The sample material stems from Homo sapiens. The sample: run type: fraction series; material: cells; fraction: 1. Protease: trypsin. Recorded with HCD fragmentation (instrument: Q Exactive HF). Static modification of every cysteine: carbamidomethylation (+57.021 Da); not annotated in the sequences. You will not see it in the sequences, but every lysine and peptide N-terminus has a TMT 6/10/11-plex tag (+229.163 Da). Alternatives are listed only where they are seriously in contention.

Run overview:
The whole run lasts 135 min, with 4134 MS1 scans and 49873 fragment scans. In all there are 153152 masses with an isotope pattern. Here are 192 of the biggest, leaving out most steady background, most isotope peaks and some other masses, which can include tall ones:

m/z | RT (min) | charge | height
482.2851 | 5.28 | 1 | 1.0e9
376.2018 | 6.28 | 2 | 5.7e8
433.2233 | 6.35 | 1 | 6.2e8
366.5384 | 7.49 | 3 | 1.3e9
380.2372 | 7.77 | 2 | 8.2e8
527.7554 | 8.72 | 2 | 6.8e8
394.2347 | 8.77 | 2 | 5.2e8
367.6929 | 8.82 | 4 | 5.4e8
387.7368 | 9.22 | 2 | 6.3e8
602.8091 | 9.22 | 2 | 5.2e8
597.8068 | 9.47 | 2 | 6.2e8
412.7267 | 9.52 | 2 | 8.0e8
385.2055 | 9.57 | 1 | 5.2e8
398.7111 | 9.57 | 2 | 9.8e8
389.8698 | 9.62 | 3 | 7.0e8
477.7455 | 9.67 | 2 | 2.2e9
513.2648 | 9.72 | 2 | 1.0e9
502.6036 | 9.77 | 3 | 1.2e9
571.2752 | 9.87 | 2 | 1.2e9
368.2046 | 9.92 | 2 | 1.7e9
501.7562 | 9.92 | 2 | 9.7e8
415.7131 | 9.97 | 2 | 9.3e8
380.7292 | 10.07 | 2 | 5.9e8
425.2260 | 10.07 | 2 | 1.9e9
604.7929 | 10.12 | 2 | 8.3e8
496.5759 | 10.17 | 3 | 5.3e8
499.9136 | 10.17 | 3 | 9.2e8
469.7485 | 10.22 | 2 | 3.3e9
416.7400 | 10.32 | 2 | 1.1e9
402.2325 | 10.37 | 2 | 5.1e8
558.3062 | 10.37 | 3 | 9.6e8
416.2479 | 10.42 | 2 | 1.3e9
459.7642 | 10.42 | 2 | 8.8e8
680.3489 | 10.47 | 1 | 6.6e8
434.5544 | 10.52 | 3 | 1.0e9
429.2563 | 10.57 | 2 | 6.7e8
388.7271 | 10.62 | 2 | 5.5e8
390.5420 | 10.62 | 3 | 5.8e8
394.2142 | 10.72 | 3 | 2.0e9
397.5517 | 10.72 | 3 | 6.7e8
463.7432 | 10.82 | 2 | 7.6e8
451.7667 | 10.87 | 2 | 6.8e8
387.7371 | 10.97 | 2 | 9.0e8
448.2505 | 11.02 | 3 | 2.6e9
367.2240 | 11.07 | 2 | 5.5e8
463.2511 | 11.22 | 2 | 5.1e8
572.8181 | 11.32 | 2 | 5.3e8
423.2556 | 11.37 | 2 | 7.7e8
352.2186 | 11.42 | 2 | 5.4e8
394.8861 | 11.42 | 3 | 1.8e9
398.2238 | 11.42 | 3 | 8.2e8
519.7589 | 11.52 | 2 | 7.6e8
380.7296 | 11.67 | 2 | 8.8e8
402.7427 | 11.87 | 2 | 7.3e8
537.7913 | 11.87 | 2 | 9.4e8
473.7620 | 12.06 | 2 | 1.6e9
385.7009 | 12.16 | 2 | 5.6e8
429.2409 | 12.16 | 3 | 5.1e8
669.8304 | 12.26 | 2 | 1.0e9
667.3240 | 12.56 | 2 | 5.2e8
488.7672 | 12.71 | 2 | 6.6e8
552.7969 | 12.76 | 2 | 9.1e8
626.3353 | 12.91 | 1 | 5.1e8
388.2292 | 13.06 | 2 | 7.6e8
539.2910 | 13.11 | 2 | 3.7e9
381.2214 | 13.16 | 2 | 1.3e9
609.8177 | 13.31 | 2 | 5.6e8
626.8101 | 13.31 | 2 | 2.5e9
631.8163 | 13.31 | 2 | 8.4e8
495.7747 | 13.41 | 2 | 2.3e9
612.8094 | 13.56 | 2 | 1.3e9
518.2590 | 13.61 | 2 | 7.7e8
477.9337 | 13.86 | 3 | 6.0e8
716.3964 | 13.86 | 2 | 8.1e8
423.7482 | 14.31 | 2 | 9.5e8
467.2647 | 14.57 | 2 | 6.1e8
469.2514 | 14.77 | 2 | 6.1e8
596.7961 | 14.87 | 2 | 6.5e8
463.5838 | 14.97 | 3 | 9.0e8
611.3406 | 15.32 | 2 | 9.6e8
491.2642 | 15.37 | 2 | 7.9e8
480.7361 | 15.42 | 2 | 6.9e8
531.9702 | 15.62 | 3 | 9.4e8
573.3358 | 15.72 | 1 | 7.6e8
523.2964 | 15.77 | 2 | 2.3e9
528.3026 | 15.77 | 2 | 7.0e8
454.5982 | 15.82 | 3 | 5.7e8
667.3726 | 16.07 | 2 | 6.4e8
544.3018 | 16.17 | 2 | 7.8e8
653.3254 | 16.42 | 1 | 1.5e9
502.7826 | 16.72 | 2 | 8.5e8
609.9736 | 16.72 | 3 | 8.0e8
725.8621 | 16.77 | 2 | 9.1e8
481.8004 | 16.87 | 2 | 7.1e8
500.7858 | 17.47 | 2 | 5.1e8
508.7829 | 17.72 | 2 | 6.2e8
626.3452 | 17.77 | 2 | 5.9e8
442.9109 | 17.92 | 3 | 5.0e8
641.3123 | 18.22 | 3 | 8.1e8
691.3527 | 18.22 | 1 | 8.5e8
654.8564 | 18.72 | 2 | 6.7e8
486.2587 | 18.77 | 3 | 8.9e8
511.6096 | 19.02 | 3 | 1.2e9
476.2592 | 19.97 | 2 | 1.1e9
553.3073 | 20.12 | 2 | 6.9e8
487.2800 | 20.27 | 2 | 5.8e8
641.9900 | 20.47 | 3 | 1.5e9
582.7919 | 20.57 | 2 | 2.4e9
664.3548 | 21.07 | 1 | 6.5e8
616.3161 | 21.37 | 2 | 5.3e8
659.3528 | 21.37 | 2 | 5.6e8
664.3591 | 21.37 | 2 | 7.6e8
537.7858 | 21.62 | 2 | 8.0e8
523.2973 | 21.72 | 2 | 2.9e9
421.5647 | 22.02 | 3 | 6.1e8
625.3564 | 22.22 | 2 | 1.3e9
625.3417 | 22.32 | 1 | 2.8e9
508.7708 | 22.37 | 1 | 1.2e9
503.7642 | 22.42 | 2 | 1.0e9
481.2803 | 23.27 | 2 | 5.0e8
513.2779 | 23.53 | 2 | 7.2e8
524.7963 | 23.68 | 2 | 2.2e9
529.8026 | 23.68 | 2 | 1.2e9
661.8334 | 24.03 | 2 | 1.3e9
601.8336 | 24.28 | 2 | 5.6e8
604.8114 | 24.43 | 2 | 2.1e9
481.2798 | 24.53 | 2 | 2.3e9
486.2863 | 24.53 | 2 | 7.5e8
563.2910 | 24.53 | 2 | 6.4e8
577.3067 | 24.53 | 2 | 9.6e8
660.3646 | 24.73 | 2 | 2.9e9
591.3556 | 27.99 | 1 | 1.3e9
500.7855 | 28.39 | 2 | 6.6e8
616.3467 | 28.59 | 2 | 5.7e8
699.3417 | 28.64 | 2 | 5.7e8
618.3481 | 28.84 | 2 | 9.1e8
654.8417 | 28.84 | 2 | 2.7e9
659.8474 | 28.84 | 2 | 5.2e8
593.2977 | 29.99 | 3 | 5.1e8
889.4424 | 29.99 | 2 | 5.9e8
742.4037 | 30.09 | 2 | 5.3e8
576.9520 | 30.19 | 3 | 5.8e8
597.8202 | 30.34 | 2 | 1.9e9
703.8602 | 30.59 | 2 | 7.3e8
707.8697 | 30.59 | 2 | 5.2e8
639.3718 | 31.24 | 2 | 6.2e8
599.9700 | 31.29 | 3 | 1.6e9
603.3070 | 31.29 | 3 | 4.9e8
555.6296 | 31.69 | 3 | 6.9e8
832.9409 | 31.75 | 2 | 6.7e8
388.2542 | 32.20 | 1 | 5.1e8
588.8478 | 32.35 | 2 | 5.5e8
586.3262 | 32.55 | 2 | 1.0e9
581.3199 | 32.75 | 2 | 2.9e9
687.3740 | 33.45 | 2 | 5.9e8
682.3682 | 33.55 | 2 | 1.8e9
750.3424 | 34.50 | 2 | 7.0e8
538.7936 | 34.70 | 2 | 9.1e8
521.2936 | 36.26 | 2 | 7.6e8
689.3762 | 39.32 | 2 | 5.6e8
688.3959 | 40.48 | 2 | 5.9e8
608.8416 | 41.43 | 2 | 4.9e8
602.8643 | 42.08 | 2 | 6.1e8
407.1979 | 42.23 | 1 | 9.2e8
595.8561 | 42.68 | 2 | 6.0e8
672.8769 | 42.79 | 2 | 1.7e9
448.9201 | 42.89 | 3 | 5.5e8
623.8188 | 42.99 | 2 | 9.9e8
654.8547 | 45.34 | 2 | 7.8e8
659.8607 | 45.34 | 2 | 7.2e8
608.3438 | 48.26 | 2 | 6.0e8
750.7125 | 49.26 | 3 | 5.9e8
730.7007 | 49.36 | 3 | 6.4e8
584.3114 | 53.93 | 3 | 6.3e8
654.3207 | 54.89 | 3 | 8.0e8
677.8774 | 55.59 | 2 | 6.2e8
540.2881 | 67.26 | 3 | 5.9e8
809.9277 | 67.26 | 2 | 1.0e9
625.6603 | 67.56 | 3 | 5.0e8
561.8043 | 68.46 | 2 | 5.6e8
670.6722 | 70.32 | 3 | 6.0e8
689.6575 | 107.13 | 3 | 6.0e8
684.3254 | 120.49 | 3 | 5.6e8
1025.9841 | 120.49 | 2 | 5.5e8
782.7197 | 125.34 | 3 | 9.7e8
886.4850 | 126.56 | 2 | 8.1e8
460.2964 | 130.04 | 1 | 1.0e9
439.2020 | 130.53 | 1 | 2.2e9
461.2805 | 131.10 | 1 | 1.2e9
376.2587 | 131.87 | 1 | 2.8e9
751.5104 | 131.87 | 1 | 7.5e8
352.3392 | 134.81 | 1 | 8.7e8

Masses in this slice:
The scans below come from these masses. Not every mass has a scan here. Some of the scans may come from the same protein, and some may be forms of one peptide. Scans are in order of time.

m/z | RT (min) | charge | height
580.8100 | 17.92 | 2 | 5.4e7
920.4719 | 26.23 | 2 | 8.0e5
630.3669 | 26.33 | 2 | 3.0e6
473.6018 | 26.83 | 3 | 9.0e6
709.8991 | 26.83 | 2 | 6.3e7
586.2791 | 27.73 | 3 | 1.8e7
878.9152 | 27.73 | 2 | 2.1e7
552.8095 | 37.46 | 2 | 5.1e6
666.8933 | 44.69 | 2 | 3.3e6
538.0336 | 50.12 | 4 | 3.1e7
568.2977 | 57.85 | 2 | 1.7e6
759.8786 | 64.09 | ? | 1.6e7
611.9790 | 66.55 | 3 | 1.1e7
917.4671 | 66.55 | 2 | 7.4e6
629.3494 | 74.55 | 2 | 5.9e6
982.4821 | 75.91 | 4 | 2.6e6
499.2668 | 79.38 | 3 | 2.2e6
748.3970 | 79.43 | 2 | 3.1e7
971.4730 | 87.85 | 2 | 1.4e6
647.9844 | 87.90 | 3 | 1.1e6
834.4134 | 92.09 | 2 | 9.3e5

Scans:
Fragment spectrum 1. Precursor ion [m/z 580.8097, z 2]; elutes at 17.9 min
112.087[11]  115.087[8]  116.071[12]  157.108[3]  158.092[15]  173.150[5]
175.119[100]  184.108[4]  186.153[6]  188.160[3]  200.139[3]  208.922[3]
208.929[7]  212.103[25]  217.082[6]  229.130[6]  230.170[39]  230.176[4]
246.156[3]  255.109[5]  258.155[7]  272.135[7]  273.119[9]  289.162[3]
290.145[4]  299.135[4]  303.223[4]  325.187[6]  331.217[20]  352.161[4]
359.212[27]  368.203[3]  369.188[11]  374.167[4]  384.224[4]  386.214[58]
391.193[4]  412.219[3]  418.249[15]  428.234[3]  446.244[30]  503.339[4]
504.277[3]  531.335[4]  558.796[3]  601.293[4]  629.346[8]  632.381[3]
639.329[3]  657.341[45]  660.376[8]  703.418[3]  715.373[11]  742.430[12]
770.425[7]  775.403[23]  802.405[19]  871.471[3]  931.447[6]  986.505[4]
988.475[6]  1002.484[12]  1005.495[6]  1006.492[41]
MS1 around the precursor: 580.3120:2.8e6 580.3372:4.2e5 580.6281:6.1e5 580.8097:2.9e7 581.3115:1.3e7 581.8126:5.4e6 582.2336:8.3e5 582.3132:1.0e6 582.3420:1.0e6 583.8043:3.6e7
Ranking:
1) ESPNITDR	near certain
Protein: Isoleucine--tRNA ligase, cytoplasmic (IARS1, P41252)
Peak identities:
112.087[11](imm(R-NH3))  115.087[8](?)  116.071[12](?)  157.108[3](y1-H2O)  158.092[15](y1-NH3)  173.150[5](?)
175.119[100](y1)  184.108[4](PN-CO internal)  186.153[6](?)  188.160[3](?)  200.139[3](?)  208.922[3](?)
208.929[7](?)  212.103[25](PN internal)  217.082[6](TD internal)  229.130[6](?)  230.170[39](whole tag)  230.176[4](?)
246.156[3](?)  255.109[5](?)  258.155[7](?)  272.135[7](y2-H2O)  273.119[9](y2-NH3)  289.162[3](?)
290.145[4](y2)  299.135[4](SPN internal)  303.223[4](?)  325.187[6](PNI internal)  331.217[20](a1)  352.161[4](?)
359.212[27](b1)  368.203[3](?)  369.188[11](?)  374.167[4](y3-NH3)  384.224[4](?)  386.214[58](?)
391.193[4](y3)  412.219[3](SPNI internal)  418.249[15](a2)  428.234[3](b2-H2O)  446.244[30](b2)  503.339[4](?)
504.277[3](y4)  531.335[4](?)  558.796[3](?)  601.293[4](y5-NH3)  629.346[8](a4)  632.381[3](?)
639.329[3](b4-H2O)  657.341[45](b4)  660.376[8](?)  703.418[3](?)  715.373[11](y6)  742.430[12](a5)
770.425[7](b5)  775.403[23](?)  802.405[19](y7)  871.471[3](b6)  931.447[6](?)  986.505[4](b7)
988.475[6](?)  1002.484[12](?)  1005.495[6](?)  1006.492[41](?)

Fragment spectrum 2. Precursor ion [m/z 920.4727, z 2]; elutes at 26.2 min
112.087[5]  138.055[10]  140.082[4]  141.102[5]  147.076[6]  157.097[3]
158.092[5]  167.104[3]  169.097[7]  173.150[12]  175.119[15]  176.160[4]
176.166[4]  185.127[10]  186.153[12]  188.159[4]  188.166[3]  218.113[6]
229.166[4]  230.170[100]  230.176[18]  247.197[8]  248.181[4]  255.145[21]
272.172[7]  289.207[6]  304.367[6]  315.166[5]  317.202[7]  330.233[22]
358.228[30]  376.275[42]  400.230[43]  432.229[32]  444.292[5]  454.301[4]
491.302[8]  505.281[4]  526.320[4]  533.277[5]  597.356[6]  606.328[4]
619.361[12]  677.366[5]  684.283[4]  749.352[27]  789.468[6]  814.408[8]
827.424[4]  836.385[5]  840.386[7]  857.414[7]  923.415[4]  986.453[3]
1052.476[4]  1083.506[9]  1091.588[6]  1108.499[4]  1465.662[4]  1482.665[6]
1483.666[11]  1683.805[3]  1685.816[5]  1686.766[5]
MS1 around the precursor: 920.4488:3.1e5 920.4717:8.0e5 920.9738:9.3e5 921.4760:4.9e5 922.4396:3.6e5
Ranking:
1) SDTTDSSQGLQDK	near certain
Protein: Zinc finger C3H1 domain-containing protein (ZFC3H1, O60293)
Peak identities:
112.087[5](?)  138.055[10](?)  140.082[4](?)  141.102[5](?)  147.076[6](?)  157.097[3](?)
158.092[5](?)  167.104[3](?)  169.097[7](?)  173.150[12](?)  175.119[15](?)  176.160[4](?)
176.166[4](?)  185.127[10](?)  186.153[12](?)  188.159[4](?)  188.166[3](?)  218.113[6](?)
229.166[4](?)  230.170[100](whole tag)  230.176[18](?)  247.197[8](?)  248.181[4](?)  255.145[21](?)
272.172[7](?)  289.207[6](a1)  304.367[6](?)  315.166[5](?)  317.202[7](b1)  330.233[22](?)
358.228[30](?)  376.275[42](y1)  400.230[43](?)  432.229[32](b2)  444.292[5](?)  454.301[4](?)
491.302[8](y2)  505.281[4](a3)  526.320[4](?)  533.277[5](b3)  597.356[6](?)  606.328[4](?)
619.361[12](y3)  677.366[5](?)  684.283[4](?)  749.352[27](b5)  789.468[6](y5)  814.408[8](?)
827.424[4](?)  836.385[5](b6)  840.386[7](?)  857.414[7](?)  923.415[4](b7)  986.453[3](?)
1052.476[4](?)  1083.506[9](?)  1091.588[6](y8)  1108.499[4](b9)  1465.662[4](?)  1482.665[6](?)
1483.666[11](?)  1683.805[3](?)  1685.816[5](?)  1686.766[5](?)

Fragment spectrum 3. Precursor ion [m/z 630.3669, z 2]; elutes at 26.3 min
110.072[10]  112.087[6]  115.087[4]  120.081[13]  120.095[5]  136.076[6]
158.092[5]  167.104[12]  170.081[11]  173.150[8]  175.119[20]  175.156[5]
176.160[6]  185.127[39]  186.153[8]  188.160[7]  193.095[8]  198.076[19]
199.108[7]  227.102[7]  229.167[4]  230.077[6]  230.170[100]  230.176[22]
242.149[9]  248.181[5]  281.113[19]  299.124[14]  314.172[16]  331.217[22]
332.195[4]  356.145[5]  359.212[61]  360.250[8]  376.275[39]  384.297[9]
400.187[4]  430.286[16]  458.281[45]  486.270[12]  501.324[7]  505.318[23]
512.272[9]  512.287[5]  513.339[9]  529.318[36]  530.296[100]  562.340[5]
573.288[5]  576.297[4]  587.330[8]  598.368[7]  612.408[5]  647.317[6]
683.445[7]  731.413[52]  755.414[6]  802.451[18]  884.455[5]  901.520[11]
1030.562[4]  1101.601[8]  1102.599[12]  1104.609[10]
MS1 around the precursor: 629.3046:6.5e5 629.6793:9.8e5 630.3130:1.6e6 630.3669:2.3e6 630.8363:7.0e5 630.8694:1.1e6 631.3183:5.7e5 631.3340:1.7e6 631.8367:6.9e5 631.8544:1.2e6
Ranking:
1) EVAPEEK	near certain
Protein: Zinc finger C3H1 domain-containing protein (ZFC3H1, O60293)
Peak identities:
110.072[10](?)  112.087[6](?)  115.087[4](?)  120.081[13](?)  120.095[5](?)  136.076[6](?)
158.092[5](?)  167.104[12](?)  170.081[11](?)  173.150[8](?)  175.119[20](?)  175.156[5](?)
176.160[6](?)  185.127[39](?)  186.153[8](?)  188.160[7](?)  193.095[8](?)  198.076[19](?)
199.108[7](?)  227.102[7](?)  229.167[4](?)  230.077[6](?)  230.170[100](whole tag)  230.176[22](?)
242.149[9](?)  248.181[5](?)  281.113[19](?)  299.124[14](?)  314.172[16](?)  331.217[22](a1)
332.195[4](?)  356.145[5](PEE internal)  359.212[61](b1)  360.250[8](?)  376.275[39](y1)  384.297[9](?)
400.187[4](?)  430.286[16](a2)  458.281[45](b2)  486.270[12](?)  501.324[7](a3)  505.318[23](y2)
512.272[9](?)  512.287[5](?)  513.339[9](?)  529.318[36](b3)  530.296[100](?)  562.340[5](?)
573.288[5](?)  576.297[4](?)  587.330[8](?)  598.368[7](?)  612.408[5](?)  647.317[6](?)
683.445[7](?)  731.413[52](y4)  755.414[6](b5)  802.451[18](y5)  884.455[5](b6)  901.520[11](y6)
1030.562[4](?)  1101.601[8](?)  1102.599[12](?)  1104.609[10](?)

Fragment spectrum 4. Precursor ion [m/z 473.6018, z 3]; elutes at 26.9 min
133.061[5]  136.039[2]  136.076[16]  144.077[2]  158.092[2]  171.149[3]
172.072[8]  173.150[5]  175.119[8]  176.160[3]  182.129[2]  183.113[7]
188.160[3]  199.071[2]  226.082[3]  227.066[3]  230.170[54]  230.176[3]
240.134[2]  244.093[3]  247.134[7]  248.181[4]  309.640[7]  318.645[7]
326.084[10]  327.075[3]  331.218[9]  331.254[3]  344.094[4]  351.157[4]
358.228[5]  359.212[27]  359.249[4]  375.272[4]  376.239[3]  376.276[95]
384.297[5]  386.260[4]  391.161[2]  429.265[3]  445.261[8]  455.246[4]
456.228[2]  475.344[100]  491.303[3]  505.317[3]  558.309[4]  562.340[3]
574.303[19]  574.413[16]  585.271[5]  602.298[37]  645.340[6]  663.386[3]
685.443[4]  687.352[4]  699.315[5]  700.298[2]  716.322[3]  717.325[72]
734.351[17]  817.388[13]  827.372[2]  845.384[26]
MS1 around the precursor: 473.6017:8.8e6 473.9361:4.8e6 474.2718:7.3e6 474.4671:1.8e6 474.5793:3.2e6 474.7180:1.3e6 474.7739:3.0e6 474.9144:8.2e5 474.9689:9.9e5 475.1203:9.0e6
Ranking:
1) ENEDQVVK	near certain
Protein: 2-hydroxyacyl-CoA lyase 2 (ILVBL, A1L0T0)
Peak identities:
133.061[5](?)  136.039[2](?)  136.076[16](?)  144.077[2](?)  158.092[2](?)  171.149[3](?)
172.072[8](?)  173.150[5](?)  175.119[8](?)  176.160[3](?)  182.129[2](?)  183.113[7](?)
188.160[3](?)  199.071[2](?)  226.082[3](NE-H2O internal)  227.066[3](?)  230.170[54](whole tag)  230.176[3](?)
240.134[2](?)  244.093[3](NE internal)  247.134[7](?)  248.181[4](?)  309.640[7](?)  318.645[7](?)
326.084[10](?)  327.075[3](?)  331.218[9](a1)  331.254[3](?)  344.094[4](?)  351.157[4](?)
358.228[5](?)  359.212[27](b1)  359.249[4](y1-NH3)  375.272[4](?)  376.239[3](?)  376.276[95](y1)
384.297[5](?)  386.260[4](?)  391.161[2](?)  429.265[3](?)  445.261[8](a2)  455.246[4](b2-H2O)
456.228[2](b2-NH3)  475.344[100](y2)  491.303[3](?)  505.317[3](?)  558.309[4](?)  562.340[3](?)
574.303[19](a3)  574.413[16](y3)  585.271[5](b3-NH3)  602.298[37](b3)  645.340[6](?)  663.386[3](?)
685.443[4](y4-NH3)  687.352[4](?)  699.315[5](b4-H2O)  700.298[2](b4-NH3)  716.322[3](?)  717.325[72](b4)
734.351[17](?)  817.388[13](a5)  827.372[2](b5-H2O)  845.384[26](b5)

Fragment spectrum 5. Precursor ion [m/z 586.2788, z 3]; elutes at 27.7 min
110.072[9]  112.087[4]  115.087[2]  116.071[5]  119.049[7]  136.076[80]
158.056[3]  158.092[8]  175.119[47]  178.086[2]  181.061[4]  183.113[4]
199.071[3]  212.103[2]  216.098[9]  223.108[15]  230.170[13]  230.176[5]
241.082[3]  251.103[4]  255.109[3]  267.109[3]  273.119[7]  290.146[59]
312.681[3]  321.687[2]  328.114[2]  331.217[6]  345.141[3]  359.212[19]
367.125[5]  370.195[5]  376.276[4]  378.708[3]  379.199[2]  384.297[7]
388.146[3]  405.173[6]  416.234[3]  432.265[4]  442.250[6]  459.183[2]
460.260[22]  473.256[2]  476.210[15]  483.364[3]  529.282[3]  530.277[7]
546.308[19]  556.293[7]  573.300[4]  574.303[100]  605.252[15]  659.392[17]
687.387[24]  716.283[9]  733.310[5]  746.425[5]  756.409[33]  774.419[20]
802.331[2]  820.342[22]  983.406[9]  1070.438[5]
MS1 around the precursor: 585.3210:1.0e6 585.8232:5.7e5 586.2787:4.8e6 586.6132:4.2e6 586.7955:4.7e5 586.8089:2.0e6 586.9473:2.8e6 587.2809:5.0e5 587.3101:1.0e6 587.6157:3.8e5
Ranking:
1) ETNISYSQEADDR	near certain
Protein: Alkyldihydroxyacetonephosphate synthase, peroxisomal (AGPS, O00116)
Peak identities:
110.072[9](?)  112.087[4](imm(R-NH3))  115.087[2](?)  116.071[5](?)  119.049[7](?)  136.076[80](imm(Y))
158.056[3](?)  158.092[8](y1-NH3)  175.119[47](y1)  178.086[2](?)  181.061[4](?)  183.113[4](?)
199.071[3](?)  212.103[2](?)  216.098[9](TN internal)  223.108[15](SY-CO internal)  230.170[13](whole tag)  230.176[5](?)
241.082[3](?)  251.103[4](SY internal)  255.109[3](?)  267.109[3](?)  273.119[7](y2-NH3)  290.146[59](y2)
312.681[3](?)  321.687[2](?)  328.114[2](?)  331.217[6](a1)  345.141[3](SQE internal)  359.212[19](b1)
367.125[5](?)  370.195[5](?)  376.276[4](?)  378.708[3](?)  379.199[2](?)  384.297[7](?)
388.146[3](y3-NH3)  405.173[6](y3)  416.234[3](?)  432.265[4](a2)  442.250[6](b2-H2O)  459.183[2](y4-NH3)
460.260[22](b2)  473.256[2](?)  476.210[15](y4)  483.364[3](?)  529.282[3](?)  530.277[7](?)
546.308[19](a3)  556.293[7](b3-H2O)  573.300[4](?)  574.303[100](b3)  605.252[15](y5)  659.392[17](a4)
687.387[24](b4)  716.283[9](y6-NH3)  733.310[5](y6)  746.425[5](a5)  756.409[33](b5-H2O)  774.419[20](b5)
802.331[2](y7-H2O)  820.342[22](y7)  983.406[9](y8)  1070.438[5](y9)

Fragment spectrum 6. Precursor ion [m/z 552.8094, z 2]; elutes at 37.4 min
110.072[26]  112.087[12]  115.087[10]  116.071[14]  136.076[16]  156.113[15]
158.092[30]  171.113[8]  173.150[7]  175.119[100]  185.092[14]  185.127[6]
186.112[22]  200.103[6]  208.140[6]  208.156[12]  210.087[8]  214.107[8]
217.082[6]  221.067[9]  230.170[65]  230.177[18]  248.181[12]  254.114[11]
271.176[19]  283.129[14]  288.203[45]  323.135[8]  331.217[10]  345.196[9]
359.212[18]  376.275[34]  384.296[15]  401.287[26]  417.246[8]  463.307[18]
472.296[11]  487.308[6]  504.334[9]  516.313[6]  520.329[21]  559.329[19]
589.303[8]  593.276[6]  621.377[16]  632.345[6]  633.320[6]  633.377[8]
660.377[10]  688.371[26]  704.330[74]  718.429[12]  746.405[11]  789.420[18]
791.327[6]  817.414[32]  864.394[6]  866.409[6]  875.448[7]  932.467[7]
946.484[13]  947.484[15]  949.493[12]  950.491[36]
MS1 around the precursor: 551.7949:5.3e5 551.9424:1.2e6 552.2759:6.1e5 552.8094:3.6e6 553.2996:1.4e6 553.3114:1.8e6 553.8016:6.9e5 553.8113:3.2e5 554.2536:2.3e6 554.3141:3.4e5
Ranking:
1) TEEDILR	likely
2) ELSEELR	long shot
Different peptides fit this precursor.
Protein: AP-1 complex-associated regulatory protein (AP1AR, Q63HQ0), if the peptide is right
Peak identities for the first candidate:
110.072[26](?)  112.087[12](imm(R-NH3))  115.087[10](?)  116.071[14](?)  136.076[16](?)  156.113[15](?)
158.092[30](y1-NH3)  171.113[8](?)  173.150[7](?)  175.119[100](y1)  185.092[14](?)  185.127[6](?)
186.112[22](?)  200.103[6](?)  208.140[6](?)  208.156[12](?)  210.087[8](?)  214.107[8](?)
217.082[6](?)  221.067[9](?)  230.170[65](whole tag)  230.177[18](?)  248.181[12](?)  254.114[11](?)
271.176[19](y2-NH3)  283.129[14](?)  288.203[45](y2)  323.135[8](?)  331.217[10](b1)  345.196[9](?)
359.212[18](?)  376.275[34](?)  384.296[15](?)  401.287[26](y3)  417.246[8](?)  463.307[18](?)
472.296[11](?)  487.308[6](?)  504.334[9](?)  516.313[6](y4)  520.329[21](?)  559.329[19](?)
589.303[8](b3)  593.276[6](?)  621.377[16](?)  632.345[6](?)  633.320[6](?)  633.377[8](?)
660.377[10](?)  688.371[26](?)  704.330[74](b4)  718.429[12](?)  746.405[11](?)  789.420[18](a5)
791.327[6](?)  817.414[32](b5)  864.394[6](?)  866.409[6](?)  875.448[7](?)  932.467[7](?)
946.484[13](?)  947.484[15](?)  949.493[12](?)  950.491[36](?)

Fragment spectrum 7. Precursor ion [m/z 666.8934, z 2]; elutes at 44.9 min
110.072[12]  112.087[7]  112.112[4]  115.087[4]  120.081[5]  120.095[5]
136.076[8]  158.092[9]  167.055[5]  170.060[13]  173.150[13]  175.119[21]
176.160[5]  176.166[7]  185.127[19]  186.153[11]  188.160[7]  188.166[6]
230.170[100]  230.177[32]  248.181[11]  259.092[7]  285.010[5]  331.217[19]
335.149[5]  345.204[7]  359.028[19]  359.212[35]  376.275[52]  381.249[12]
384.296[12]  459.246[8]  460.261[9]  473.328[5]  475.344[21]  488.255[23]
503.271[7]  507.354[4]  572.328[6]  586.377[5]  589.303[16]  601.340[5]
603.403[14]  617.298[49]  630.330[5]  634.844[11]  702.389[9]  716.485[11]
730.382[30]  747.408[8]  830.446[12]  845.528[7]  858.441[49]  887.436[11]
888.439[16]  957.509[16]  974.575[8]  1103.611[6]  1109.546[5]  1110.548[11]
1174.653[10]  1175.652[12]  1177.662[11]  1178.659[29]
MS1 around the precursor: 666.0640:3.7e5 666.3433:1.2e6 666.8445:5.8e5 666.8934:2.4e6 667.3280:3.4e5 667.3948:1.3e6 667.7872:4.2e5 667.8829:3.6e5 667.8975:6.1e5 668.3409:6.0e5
Ranking:
1) EEELQVK	near certain
Protein: Butyrophilin subfamily 2 member A1 (BTN2A1, Q7KYR7)
Peak identities:
110.072[12](?)  112.087[7](?)  112.112[4](?)  115.087[4](?)  120.081[5](?)  120.095[5](?)
136.076[8](?)  158.092[9](?)  167.055[5](?)  170.060[13](?)  173.150[13](?)  175.119[21](?)
176.160[5](?)  176.166[7](?)  185.127[19](?)  186.153[11](?)  188.160[7](?)  188.166[6](?)
230.170[100](whole tag)  230.177[32](?)  248.181[11](?)  259.092[7](?)  285.010[5](?)  331.217[19](a1)
335.149[5](?)  345.204[7](?)  359.028[19](?)  359.212[35](b1)  376.275[52](y1)  381.249[12](?)
384.296[12](?)  459.246[8](?)  460.261[9](a2)  473.328[5](?)  475.344[21](y2)  488.255[23](b2)
503.271[7](?)  507.354[4](?)  572.328[6](?)  586.377[5](y3-NH3)  589.303[16](a3)  601.340[5](?)
603.403[14](y3)  617.298[49](b3)  630.330[5](?)  634.844[11](?)  702.389[9](a4)  716.485[11](y4)
730.382[30](b4)  747.408[8](?)  830.446[12](a5)  845.528[7](y5)  858.441[49](b5)  887.436[11](?)
888.439[16](?)  957.509[16](b6)  974.575[8](y6)  1103.611[6](?)  1109.546[5](?)  1110.548[11](?)
1174.653[10](?)  1175.652[12](?)  1177.662[11](?)  1178.659[29](?)

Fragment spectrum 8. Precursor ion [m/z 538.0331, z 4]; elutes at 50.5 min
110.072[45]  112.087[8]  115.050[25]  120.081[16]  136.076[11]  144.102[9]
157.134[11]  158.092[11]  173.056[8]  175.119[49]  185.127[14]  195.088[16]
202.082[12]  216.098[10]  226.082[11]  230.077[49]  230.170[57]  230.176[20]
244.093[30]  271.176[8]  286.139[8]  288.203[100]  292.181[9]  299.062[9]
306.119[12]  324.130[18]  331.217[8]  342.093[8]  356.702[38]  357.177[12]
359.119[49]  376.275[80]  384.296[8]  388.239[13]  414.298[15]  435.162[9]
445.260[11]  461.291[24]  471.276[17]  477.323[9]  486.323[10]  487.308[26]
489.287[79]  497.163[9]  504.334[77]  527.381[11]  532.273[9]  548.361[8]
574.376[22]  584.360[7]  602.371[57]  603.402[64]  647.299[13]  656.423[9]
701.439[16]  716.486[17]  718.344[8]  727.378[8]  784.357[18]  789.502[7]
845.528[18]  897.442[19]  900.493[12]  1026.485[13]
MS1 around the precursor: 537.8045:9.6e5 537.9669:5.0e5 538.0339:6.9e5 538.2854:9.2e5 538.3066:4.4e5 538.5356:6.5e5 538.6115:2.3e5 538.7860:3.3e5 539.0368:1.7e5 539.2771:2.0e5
Ranking:
1) TGTIVVEGHELHDEDIR	near certain
Protein: Isoleucine--tRNA ligase, cytoplasmic (IARS1, P41252)
Peak identities:
110.072[45](imm(H))  112.087[8](imm(R-NH3))  115.050[25](?)  120.081[16](?)  136.076[11](?)  144.102[9](?)
157.134[11](?)  158.092[11](y1-NH3)  173.056[8](?)  175.119[49](y1)  185.127[14](?)  195.088[16](?)
202.082[12](?)  216.098[10](?)  226.082[11](?)  230.077[49](?)  230.170[57](whole tag)  230.176[20](?)
244.093[30](?)  271.176[8](y2-NH3)  286.139[8](VEG internal)  288.203[100](y2)  292.181[9](?)  299.062[9](?)
306.119[12](EGH-H2O internal)  324.130[18](EGH internal)  331.217[8](b1)  342.093[8](?)  356.702[38](?)  357.177[12](?)
359.119[49](?)  376.275[80](?)  384.296[8](?)  388.239[13](b2)  414.298[15](?)  435.162[9](?)
445.260[11](?)  461.291[24](a3)  471.276[17](b3-H2O)  477.323[9](?)  486.323[10](?)  487.308[26](?)
489.287[79](b3)  497.163[9](HDED internal)  504.334[77](?)  527.381[11](?)  532.273[9](y4)  548.361[8](?)
574.376[22](a4)  584.360[7](b4-H2O)  602.371[57](b4)  603.402[64](?)  647.299[13](y5)  656.423[9](?)
701.439[16](b5)  716.486[17](?)  718.344[8](?)  727.378[8](?)  784.357[18](y6)  789.502[7](?)
845.528[18](?)  897.442[19](y7)  900.493[12](?)  1026.485[13](y8)

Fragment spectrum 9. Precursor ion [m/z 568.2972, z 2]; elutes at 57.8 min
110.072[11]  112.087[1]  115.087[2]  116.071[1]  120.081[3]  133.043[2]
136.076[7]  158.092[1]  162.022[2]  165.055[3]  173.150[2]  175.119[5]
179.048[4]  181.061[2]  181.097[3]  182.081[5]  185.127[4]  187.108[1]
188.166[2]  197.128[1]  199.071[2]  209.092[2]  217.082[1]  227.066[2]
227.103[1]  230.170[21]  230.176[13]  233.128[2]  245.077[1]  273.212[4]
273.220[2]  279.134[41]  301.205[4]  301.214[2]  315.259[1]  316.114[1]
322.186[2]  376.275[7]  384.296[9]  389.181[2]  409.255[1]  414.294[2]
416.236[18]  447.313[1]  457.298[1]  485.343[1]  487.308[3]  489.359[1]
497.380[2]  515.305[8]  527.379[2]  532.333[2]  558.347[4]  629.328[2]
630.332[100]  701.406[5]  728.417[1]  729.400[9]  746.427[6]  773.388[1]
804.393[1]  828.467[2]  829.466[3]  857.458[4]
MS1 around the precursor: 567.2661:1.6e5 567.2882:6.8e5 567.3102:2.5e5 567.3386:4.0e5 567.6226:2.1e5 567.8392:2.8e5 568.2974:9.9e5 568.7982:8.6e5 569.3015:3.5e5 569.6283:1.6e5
Ranking: no confident match

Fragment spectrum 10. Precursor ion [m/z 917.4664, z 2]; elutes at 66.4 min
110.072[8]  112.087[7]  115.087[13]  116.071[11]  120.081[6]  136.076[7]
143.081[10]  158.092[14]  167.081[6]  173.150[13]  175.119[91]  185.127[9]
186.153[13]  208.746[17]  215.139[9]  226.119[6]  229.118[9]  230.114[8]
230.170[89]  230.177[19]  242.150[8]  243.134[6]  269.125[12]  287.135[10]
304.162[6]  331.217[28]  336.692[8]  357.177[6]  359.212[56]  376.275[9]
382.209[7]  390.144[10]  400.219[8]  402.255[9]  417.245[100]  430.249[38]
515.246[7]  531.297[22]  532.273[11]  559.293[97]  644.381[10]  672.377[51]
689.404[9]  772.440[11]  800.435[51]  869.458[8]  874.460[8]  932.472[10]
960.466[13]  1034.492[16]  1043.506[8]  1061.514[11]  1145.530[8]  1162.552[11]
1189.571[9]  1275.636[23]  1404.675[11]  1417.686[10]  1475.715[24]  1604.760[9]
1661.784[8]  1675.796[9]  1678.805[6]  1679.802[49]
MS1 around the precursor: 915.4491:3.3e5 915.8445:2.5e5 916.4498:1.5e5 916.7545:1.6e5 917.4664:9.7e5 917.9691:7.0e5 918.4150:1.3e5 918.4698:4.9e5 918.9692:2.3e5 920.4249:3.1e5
Ranking:
1) EAELQCTQLDLER	near certain
Protein: Tripartite motif-containing protein 16 (TRIM16, O95361)
Peak identities:
110.072[8](?)  112.087[7](imm(R-NH3))  115.087[13](?)  116.071[11](?)  120.081[6](?)  136.076[7](?)
143.081[10](?)  158.092[14](y1-NH3)  167.081[6](?)  173.150[13](?)  175.119[91](y1)  185.127[9](?)
186.153[13](?)  208.746[17](?)  215.139[9](EL-CO internal)  226.119[6](?)  229.118[9](LD internal)  230.114[8](TQ internal)
230.170[89](whole tag)  230.177[19](?)  242.150[8](LQ internal)  243.134[6](EL internal)  269.125[12](?)  287.135[10](y2-NH3)
304.162[6](y2)  331.217[28](a1)  336.692[8](?)  357.177[6](QLD internal)  359.212[56](b1)  376.275[9](?)
382.209[7](?)  390.144[10](QCT internal)  400.219[8](y3-NH3)  402.255[9](a2)  417.245[100](y3)  430.249[38](b2)
515.246[7](y4-NH3)  531.297[22](a3)  532.273[11](y4)  559.293[97](b3)  644.381[10](a4)  672.377[51](b4)
689.404[9](?)  772.440[11](a5)  800.435[51](b5)  869.458[8](?)  874.460[8](y7)  932.472[10](a6)
960.466[13](b6)  1034.492[16](y8)  1043.506[8](b7-H2O)  1061.514[11](b7)  1145.530[8](y9-NH3)  1162.552[11](y9)
1189.571[9](b8)  1275.636[23](y10)  1404.675[11](y11)  1417.686[10](b10)  1475.715[24](y12)  1604.760[9](?)
1661.784[8](?)  1675.796[9](?)  1678.805[6](?)  1679.802[49](?)

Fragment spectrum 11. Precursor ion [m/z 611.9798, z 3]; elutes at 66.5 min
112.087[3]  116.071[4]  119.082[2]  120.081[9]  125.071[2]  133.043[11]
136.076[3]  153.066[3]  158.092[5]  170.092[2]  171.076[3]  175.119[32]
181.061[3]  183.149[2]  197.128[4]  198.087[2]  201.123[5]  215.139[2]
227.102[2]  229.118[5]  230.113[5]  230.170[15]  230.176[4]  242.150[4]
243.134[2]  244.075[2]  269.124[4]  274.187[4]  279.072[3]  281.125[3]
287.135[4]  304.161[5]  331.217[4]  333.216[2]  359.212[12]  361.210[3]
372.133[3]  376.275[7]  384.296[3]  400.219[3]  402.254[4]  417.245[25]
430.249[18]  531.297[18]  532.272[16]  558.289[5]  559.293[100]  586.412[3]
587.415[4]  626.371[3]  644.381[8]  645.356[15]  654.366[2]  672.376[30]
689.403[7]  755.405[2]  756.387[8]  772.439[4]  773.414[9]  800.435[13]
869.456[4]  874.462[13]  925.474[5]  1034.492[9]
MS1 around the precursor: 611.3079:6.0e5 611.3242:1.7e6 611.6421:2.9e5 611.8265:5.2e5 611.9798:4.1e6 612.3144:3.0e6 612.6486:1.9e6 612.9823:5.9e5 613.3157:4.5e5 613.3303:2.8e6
The same neutral mass as scan 10, in a different charge state and at about the same time. Shared peaks include that scan's b4, b5, y1, y2, y3, y4, y7 and y8.
Ranking:
1) EAELQCTQLDLER	near certain
Protein: Tripartite motif-containing protein 16 (TRIM16, O95361)
Peak identities:
112.087[3](imm(R-NH3))  116.071[4](?)  119.082[2](?)  120.081[9](?)  125.071[2](?)  133.043[11](imm(C(cam)))
136.076[3](?)  153.066[3](?)  158.092[5](y1-NH3)  170.092[2](?)  171.076[3](?)  175.119[32](y1)
181.061[3](?)  183.149[2](?)  197.128[4](?)  198.087[2](?)  201.123[5](LD-CO internal)  215.139[2](EL-CO internal)
227.102[2](?)  229.118[5](LD internal)  230.113[5](TQ internal)  230.170[15](whole tag)  230.176[4](?)  242.150[4](LQ internal)
243.134[2](EL internal)  244.075[2](?)  269.124[4](?)  274.187[4](?)  279.072[3](?)  281.125[3](?)
287.135[4](y2-NH3)  304.161[5](y2)  331.217[4](a1)  333.216[2](?)  359.212[12](b1)  361.210[3](?)
372.133[3](?)  376.275[7](?)  384.296[3](?)  400.219[3](y3-NH3)  402.254[4](a2)  417.245[25](y3)
430.249[18](b2)  531.297[18](a3)  532.272[16](y4)  558.289[5](?)  559.293[100](b3)  586.412[3](?)
587.415[4](?)  626.371[3](?)  644.381[8](a4)  645.356[15](y5)  654.366[2](b4-H2O)  672.376[30](b4)
689.403[7](?)  755.405[2](y6-H2O)  756.387[8](y6-NH3)  772.439[4](a5)  773.414[9](y6)  800.435[13](b5)
869.456[4](?)  874.462[13](y7)  925.474[5](?)  1034.492[9](y8)

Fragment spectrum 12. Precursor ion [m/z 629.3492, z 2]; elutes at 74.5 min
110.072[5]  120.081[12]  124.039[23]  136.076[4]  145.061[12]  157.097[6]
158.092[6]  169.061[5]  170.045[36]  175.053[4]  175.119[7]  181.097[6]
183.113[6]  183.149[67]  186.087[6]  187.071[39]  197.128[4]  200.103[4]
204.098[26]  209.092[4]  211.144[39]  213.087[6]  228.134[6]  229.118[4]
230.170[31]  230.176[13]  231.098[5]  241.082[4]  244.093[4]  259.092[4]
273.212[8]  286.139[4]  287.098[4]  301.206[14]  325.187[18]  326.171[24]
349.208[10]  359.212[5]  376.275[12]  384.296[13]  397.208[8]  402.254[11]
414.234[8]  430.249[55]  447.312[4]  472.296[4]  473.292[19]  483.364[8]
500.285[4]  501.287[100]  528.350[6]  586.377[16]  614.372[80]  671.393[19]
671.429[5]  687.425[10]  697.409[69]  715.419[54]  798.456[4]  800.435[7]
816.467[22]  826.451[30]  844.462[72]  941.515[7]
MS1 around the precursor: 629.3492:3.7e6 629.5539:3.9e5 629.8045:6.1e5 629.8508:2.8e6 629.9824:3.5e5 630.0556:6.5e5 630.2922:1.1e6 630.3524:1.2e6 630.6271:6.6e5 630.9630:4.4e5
Ranking:
1) AEALTEPLNA	near certain
Protein: CKLF-like MARVEL transmembrane domain-containing protein 6 (CMTM6, Q9NX76)
Peak identities:
110.072[5](?)  120.081[12](?)  124.039[23](?)  136.076[4](?)  145.061[12](?)  157.097[6](?)
158.092[6](?)  169.061[5](?)  170.045[36](?)  175.053[4](?)  175.119[7](?)  181.097[6](?)
183.113[6](?)  183.149[67](PL-CO internal)  186.087[6](y2-H2O)  187.071[39](y2-NH3)  197.128[4](?)  200.103[4](?)
204.098[26](y2)  209.092[4](?)  211.144[39](PL internal)  213.087[6](TE-H2O internal)  228.134[6](LN internal)  229.118[4](?)
230.170[31](whole tag)  230.176[13](?)  231.098[5](TE internal)  241.082[4](?)  244.093[4](?)  259.092[4](?)
273.212[8](a1)  286.139[4](?)  287.098[4](?)  301.206[14](b1)  325.187[18](PLN internal)  326.171[24](?)
349.208[10](?)  359.212[5](?)  376.275[12](?)  384.296[13](?)  397.208[8](y4-NH3)  402.254[11](a2)
414.234[8](y4)  430.249[55](b2)  447.312[4](?)  472.296[4](?)  473.292[19](a3)  483.364[8](?)
500.285[4](?)  501.287[100](b3)  528.350[6](?)  586.377[16](a4)  614.372[80](b4)  671.393[19](?)
671.429[5](?)  687.425[10](a5)  697.409[69](b5-H2O)  715.419[54](b5)  798.456[4](?)  800.435[7](?)
816.467[22](a6)  826.451[30](b6-H2O)  844.462[72](b6)  941.515[7](b7)

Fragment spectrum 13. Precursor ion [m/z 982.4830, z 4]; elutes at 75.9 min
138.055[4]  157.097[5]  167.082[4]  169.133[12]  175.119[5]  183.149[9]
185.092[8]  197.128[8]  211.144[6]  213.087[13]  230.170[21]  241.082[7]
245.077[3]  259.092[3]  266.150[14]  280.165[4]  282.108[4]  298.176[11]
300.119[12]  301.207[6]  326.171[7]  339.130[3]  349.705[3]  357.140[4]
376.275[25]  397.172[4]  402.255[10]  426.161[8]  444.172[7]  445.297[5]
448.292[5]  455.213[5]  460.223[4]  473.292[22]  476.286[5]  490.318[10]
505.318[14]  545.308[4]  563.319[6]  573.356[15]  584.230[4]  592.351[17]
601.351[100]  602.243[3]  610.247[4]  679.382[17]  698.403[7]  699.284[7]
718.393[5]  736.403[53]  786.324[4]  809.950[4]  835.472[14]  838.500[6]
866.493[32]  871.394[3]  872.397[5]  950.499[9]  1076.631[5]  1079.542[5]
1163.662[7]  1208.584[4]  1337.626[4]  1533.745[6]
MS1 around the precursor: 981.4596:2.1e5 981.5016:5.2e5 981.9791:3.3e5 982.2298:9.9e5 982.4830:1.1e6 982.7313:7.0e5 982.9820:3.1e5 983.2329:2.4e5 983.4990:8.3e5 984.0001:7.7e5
Ranking:
1) ATAQPPAPLSPDSGSPSPDSGSASPVEEEDVGSSEK with an M+2 precursor	near certain
Protein: Tripartite motif-containing protein 16 (TRIM16, O95361)
Peak identities:
138.055[4](?)  157.097[5](VG internal)  167.082[4](SP-H2O internal)  169.133[12](PV-CO internal)  175.119[5](?)  183.149[9](PL-CO internal)
185.092[8](SP internal)  197.128[8](PV internal)  211.144[6](PL internal)  213.087[13](PD internal)  230.170[21](whole tag)  241.082[7](EE-H2O internal)
245.077[3](ED internal)  259.092[3](EE internal)  266.150[14](PPA internal)  280.165[4](PLS-H2O internal)  282.108[4](SPD-H2O internal)  298.176[11](PLS internal)
300.119[12](SPD internal)  301.207[6](b1)  326.171[7](PVE internal)  339.130[3](?)  349.705[3](?)  357.140[4](PDSG internal)
376.275[25](y1)  397.172[4](PSPD internal)  402.255[10](b2)  426.161[8](?)  444.172[7](PDSGS internal)  445.297[5](a3)
448.292[5](?)  455.213[5](PVEE internal)  460.223[4](?)  473.292[22](b3)  476.286[5](PPAPL internal)  490.318[10](?)
505.318[14](y2)  545.308[4](?)  563.319[6](PPAPLS internal)  573.356[15](a4)  584.230[4](?)  592.351[17](y3)
601.351[100](b4)  602.243[3](?)  610.247[4](?)  679.382[17](y4)  698.403[7](b5)  699.284[7](PVEEED internal)
718.393[5](y5-H2O)  736.403[53](y5)  786.324[4](?)  809.950[4](?)  835.472[14](y6)  838.500[6](a7)
866.493[32](b7)  871.394[3](?)  872.397[5](?)  950.499[9](y7)  1076.631[5](b9)  1079.542[5](y8)
1163.662[7](b10)  1208.584[4](y9)  1337.626[4](y10)  1533.745[6](y12)

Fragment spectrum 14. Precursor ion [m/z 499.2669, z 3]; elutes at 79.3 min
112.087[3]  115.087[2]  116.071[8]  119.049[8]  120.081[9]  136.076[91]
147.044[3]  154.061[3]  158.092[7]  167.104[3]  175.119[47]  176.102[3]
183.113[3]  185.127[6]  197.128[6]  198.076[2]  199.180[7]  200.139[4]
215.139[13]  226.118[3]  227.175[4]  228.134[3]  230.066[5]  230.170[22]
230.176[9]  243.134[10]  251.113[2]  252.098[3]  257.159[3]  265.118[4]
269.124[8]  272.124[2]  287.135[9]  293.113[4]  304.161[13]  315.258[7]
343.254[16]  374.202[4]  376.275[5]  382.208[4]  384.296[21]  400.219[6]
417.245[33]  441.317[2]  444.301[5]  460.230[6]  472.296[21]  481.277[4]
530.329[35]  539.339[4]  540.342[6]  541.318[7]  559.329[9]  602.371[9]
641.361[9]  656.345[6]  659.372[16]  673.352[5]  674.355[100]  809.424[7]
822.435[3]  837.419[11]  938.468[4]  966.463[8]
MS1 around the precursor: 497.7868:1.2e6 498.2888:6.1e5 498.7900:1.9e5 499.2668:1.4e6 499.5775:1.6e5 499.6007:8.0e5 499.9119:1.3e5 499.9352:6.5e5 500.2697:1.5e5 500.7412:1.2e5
Ranking:
1) LESDYEILER	near certain
Protein: Isoleucine--tRNA ligase, cytoplasmic (IARS1, P41252)
Peak identities:
112.087[3](imm(R-NH3))  115.087[2](?)  116.071[8](?)  119.049[8](?)  120.081[9](?)  136.076[91](imm(Y))
147.044[3](?)  154.061[3](?)  158.092[7](y1-NH3)  167.104[3](?)  175.119[47](y1)  176.102[3](?)
183.113[3](?)  185.127[6](?)  197.128[6](?)  198.076[2](?)  199.180[7](IL-CO internal)  200.139[4](?)
215.139[13](EI-CO internal)  226.118[3](?)  227.175[4](IL internal)  228.134[3](?)  230.066[5](?)  230.170[22](whole tag)
230.176[9](?)  243.134[10](EI internal)  251.113[2](?)  252.098[3](?)  257.159[3](?)  265.118[4](YE-CO internal)
269.124[8](?)  272.124[2](?)  287.135[9](y2-NH3)  293.113[4](YE internal)  304.161[13](y2)  315.258[7](a1)
343.254[16](b1)  374.202[4](?)  376.275[5](?)  382.208[4](?)  384.296[21](?)  400.219[6](y3-NH3)
417.245[33](y3)  441.317[2](?)  444.301[5](a2)  460.230[6](y7-H2O(2+))  472.296[21](b2)  481.277[4](?)
530.329[35](y4)  539.339[4](?)  540.342[6](?)  541.318[7](b3-H2O)  559.329[9](b3)  602.371[9](?)
641.361[9](y5-H2O)  656.345[6](b4-H2O)  659.372[16](y5)  673.352[5](?)  674.355[100](b4)  809.424[7](a5)
822.435[3](y6)  837.419[11](b5)  938.468[4](a6)  966.463[8](b6)

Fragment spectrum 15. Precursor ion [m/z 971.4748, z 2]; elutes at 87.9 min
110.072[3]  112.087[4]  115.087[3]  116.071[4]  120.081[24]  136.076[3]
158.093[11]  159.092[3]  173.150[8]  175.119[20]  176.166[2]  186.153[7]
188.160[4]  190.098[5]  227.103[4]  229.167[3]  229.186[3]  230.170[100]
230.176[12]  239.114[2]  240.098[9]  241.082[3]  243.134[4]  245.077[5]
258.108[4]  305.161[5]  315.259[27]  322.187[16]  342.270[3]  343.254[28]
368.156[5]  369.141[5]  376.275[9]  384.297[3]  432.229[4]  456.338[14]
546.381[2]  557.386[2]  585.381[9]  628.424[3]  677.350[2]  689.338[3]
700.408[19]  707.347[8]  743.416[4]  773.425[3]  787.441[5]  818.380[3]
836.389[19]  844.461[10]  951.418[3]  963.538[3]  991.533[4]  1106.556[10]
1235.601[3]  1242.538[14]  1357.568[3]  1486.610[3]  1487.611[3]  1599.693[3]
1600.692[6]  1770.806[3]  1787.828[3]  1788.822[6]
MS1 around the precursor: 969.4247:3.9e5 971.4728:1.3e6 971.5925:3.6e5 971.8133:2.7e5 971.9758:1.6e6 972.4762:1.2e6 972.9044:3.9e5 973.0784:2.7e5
Ranking:
1) ILEDSGFDEQQEFR	near certain
Protein: TBC1 domain family member 4 (TBC1D4, O60343)
Peak identities:
110.072[3](?)  112.087[4](imm(R-NH3))  115.087[3](?)  116.071[4](?)  120.081[24](imm(F))  136.076[3](?)
158.093[11](y1-NH3)  159.092[3](?)  173.150[8](?)  175.119[20](y1)  176.166[2](?)  186.153[7](?)
188.160[4](?)  190.098[5](?)  227.103[4](?)  229.167[3](?)  229.186[3](?)  230.170[100](whole tag)
230.176[12](?)  239.114[2](?)  240.098[9](EQ-H2O internal)  241.082[3](?)  243.134[4](LE internal)  245.077[5](ED internal)
258.108[4](EQ internal)  305.161[5](y2-NH3)  315.259[27](a1)  322.187[16](y2)  342.270[3](?)  343.254[28](b1)
368.156[5](?)  369.141[5](?)  376.275[9](?)  384.297[3](?)  432.229[4](?)  456.338[14](b2)
546.381[2](?)  557.386[2](a3)  585.381[9](b3)  628.424[3](?)  677.350[2](?)  689.338[3](y5-H2O)
700.408[19](b4)  707.347[8](y5)  743.416[4](?)  773.425[3](?)  787.441[5](b5)  818.380[3](y6-H2O)
836.389[19](y6)  844.461[10](b6)  951.418[3](y7)  963.538[3](a7)  991.533[4](b7)  1106.556[10](b8)
1235.601[3](b9)  1242.538[14](y10)  1357.568[3](y11)  1486.610[3](y12)  1487.611[3](y12+i)  1599.693[3](y13)
1600.692[6](y13+i)  1770.806[3](?)  1787.828[3](?)  1788.822[6](?)

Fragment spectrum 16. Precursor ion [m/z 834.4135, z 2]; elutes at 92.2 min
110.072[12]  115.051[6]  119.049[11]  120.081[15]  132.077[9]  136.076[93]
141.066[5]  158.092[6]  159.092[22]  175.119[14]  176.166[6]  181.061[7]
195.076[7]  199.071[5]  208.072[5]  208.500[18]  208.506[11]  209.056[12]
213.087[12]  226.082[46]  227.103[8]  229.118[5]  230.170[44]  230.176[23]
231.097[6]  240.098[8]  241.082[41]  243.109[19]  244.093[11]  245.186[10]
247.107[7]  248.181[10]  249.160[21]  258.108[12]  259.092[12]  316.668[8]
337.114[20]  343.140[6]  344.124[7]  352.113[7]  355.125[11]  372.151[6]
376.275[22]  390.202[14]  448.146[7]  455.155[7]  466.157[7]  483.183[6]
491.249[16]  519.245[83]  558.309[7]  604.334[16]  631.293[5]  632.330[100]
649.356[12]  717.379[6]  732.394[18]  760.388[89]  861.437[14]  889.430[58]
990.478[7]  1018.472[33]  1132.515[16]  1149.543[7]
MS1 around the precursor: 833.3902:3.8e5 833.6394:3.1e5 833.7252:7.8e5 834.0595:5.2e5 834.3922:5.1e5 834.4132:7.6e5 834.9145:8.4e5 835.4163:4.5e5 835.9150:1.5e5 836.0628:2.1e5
Ranking:
1) CELQEENQYLI	near certain
Protein: DNA ligase 4 (LIG4, P49917)
Peak identities:
110.072[12](?)  115.051[6](?)  119.049[11](?)  120.081[15](?)  132.077[9](?)  136.076[93](imm(Y))
141.066[5](?)  158.092[6](?)  159.092[22](?)  175.119[14](?)  176.166[6](?)  181.061[7](?)
195.076[7](?)  199.071[5](?)  208.072[5](?)  208.500[18](?)  208.506[11](?)  209.056[12](?)
213.087[12](?)  226.082[46](EN-H2O internal)  227.103[8](?)  229.118[5](?)  230.170[44](whole tag)  230.176[23](?)
231.097[6](EE-CO internal)  240.098[8](QE-H2O internal)  241.082[41](EE-H2O internal)  243.109[19](NQ internal)  244.093[11](EN internal)  245.186[10](y2)
247.107[7](?)  248.181[10](?)  249.160[21](?)  258.108[12](QE internal)  259.092[12](EE internal)  316.668[8](?)
337.114[20](?)  343.140[6](?)  344.124[7](?)  352.113[7](?)  355.125[11](?)  372.151[6](ENQ internal)
376.275[22](?)  390.202[14](b1)  448.146[7](?)  455.155[7](?)  466.157[7](?)  483.183[6](?)
491.249[16](a2)  519.245[83](b2)  558.309[7](?)  604.334[16](a3)  631.293[5](?)  632.330[100](b3)
649.356[12](?)  717.379[6](?)  732.394[18](a4)  760.388[89](b4)  861.437[14](a5)  889.430[58](b5)
990.478[7](a6)  1018.472[33](b6)  1132.515[16](b7)  1149.543[7](?)

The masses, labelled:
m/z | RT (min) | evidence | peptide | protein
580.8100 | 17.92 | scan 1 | ESPNITDR | IARS1
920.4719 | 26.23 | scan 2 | SDTTDSSQGLQDK | ZFC3H1
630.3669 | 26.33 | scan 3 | EVAPEEK | ZFC3H1
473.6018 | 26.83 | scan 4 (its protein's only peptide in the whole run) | ENEDQVVK | ILVBL (rests on one peptide)
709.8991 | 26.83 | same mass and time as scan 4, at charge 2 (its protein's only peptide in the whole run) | ENEDQVVK | ILVBL (rests on one peptide)
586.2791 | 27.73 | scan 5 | ETNISYSQEADDR | AGPS
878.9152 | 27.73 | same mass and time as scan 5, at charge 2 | ETNISYSQEADDR | AGPS
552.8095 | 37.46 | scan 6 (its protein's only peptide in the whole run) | TEEDILR (uncertain) | AP1AR, if the peptide is right (rests on one peptide)
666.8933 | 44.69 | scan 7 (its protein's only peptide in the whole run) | EEELQVK | BTN2A1 (rests on one peptide)
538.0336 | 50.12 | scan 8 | TGTIVVEGHELHDEDIR | IARS1
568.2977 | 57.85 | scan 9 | no label | -
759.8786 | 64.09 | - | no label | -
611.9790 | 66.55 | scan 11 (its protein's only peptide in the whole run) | EAELQCTQLDLER | TRIM16 (rests on one peptide)
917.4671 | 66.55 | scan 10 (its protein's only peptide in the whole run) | EAELQCTQLDLER | TRIM16 (rests on one peptide)
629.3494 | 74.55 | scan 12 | AEALTEPLNA | CMTM6
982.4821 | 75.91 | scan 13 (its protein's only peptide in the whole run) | ATAQPPAPLSPDSGSPSPDSGSASPVEEEDVGSSEK with an M+2 precursor | TRIM16 (rests on one peptide)
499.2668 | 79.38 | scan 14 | LESDYEILER | IARS1
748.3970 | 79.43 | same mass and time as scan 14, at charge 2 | LESDYEILER | IARS1
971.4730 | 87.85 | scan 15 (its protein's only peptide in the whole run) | ILEDSGFDEQQEFR | TBC1D4 (rests on one peptide)
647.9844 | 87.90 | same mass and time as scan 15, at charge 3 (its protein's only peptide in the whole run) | ILEDSGFDEQQEFR | TBC1D4 (rests on one peptide)
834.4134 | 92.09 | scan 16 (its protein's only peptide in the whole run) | CELQEENQYLI | LIG4 (rests on one peptide)

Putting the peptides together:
- Scans 1, 8 and 14: 3 peptides of Isoleucine--tRNA ligase, cytoplasmic (IARS1, P41252). These scans cover residues 269-278, 687-694 and 930-946 of its 1262 residues.
- Scans 2 and 3: 2 peptides of Zinc finger C3H1 domain-containing protein (ZFC3H1, O60293). These scans cover residues 284-290 and 331-343 of its 1989 residues.
- Scans 10, 11 and 13: 2 peptides of Tripartite motif-containing protein 16 (TRIM16, O95361). These scans cover residues 15-50 and 173-185 of its 564 residues.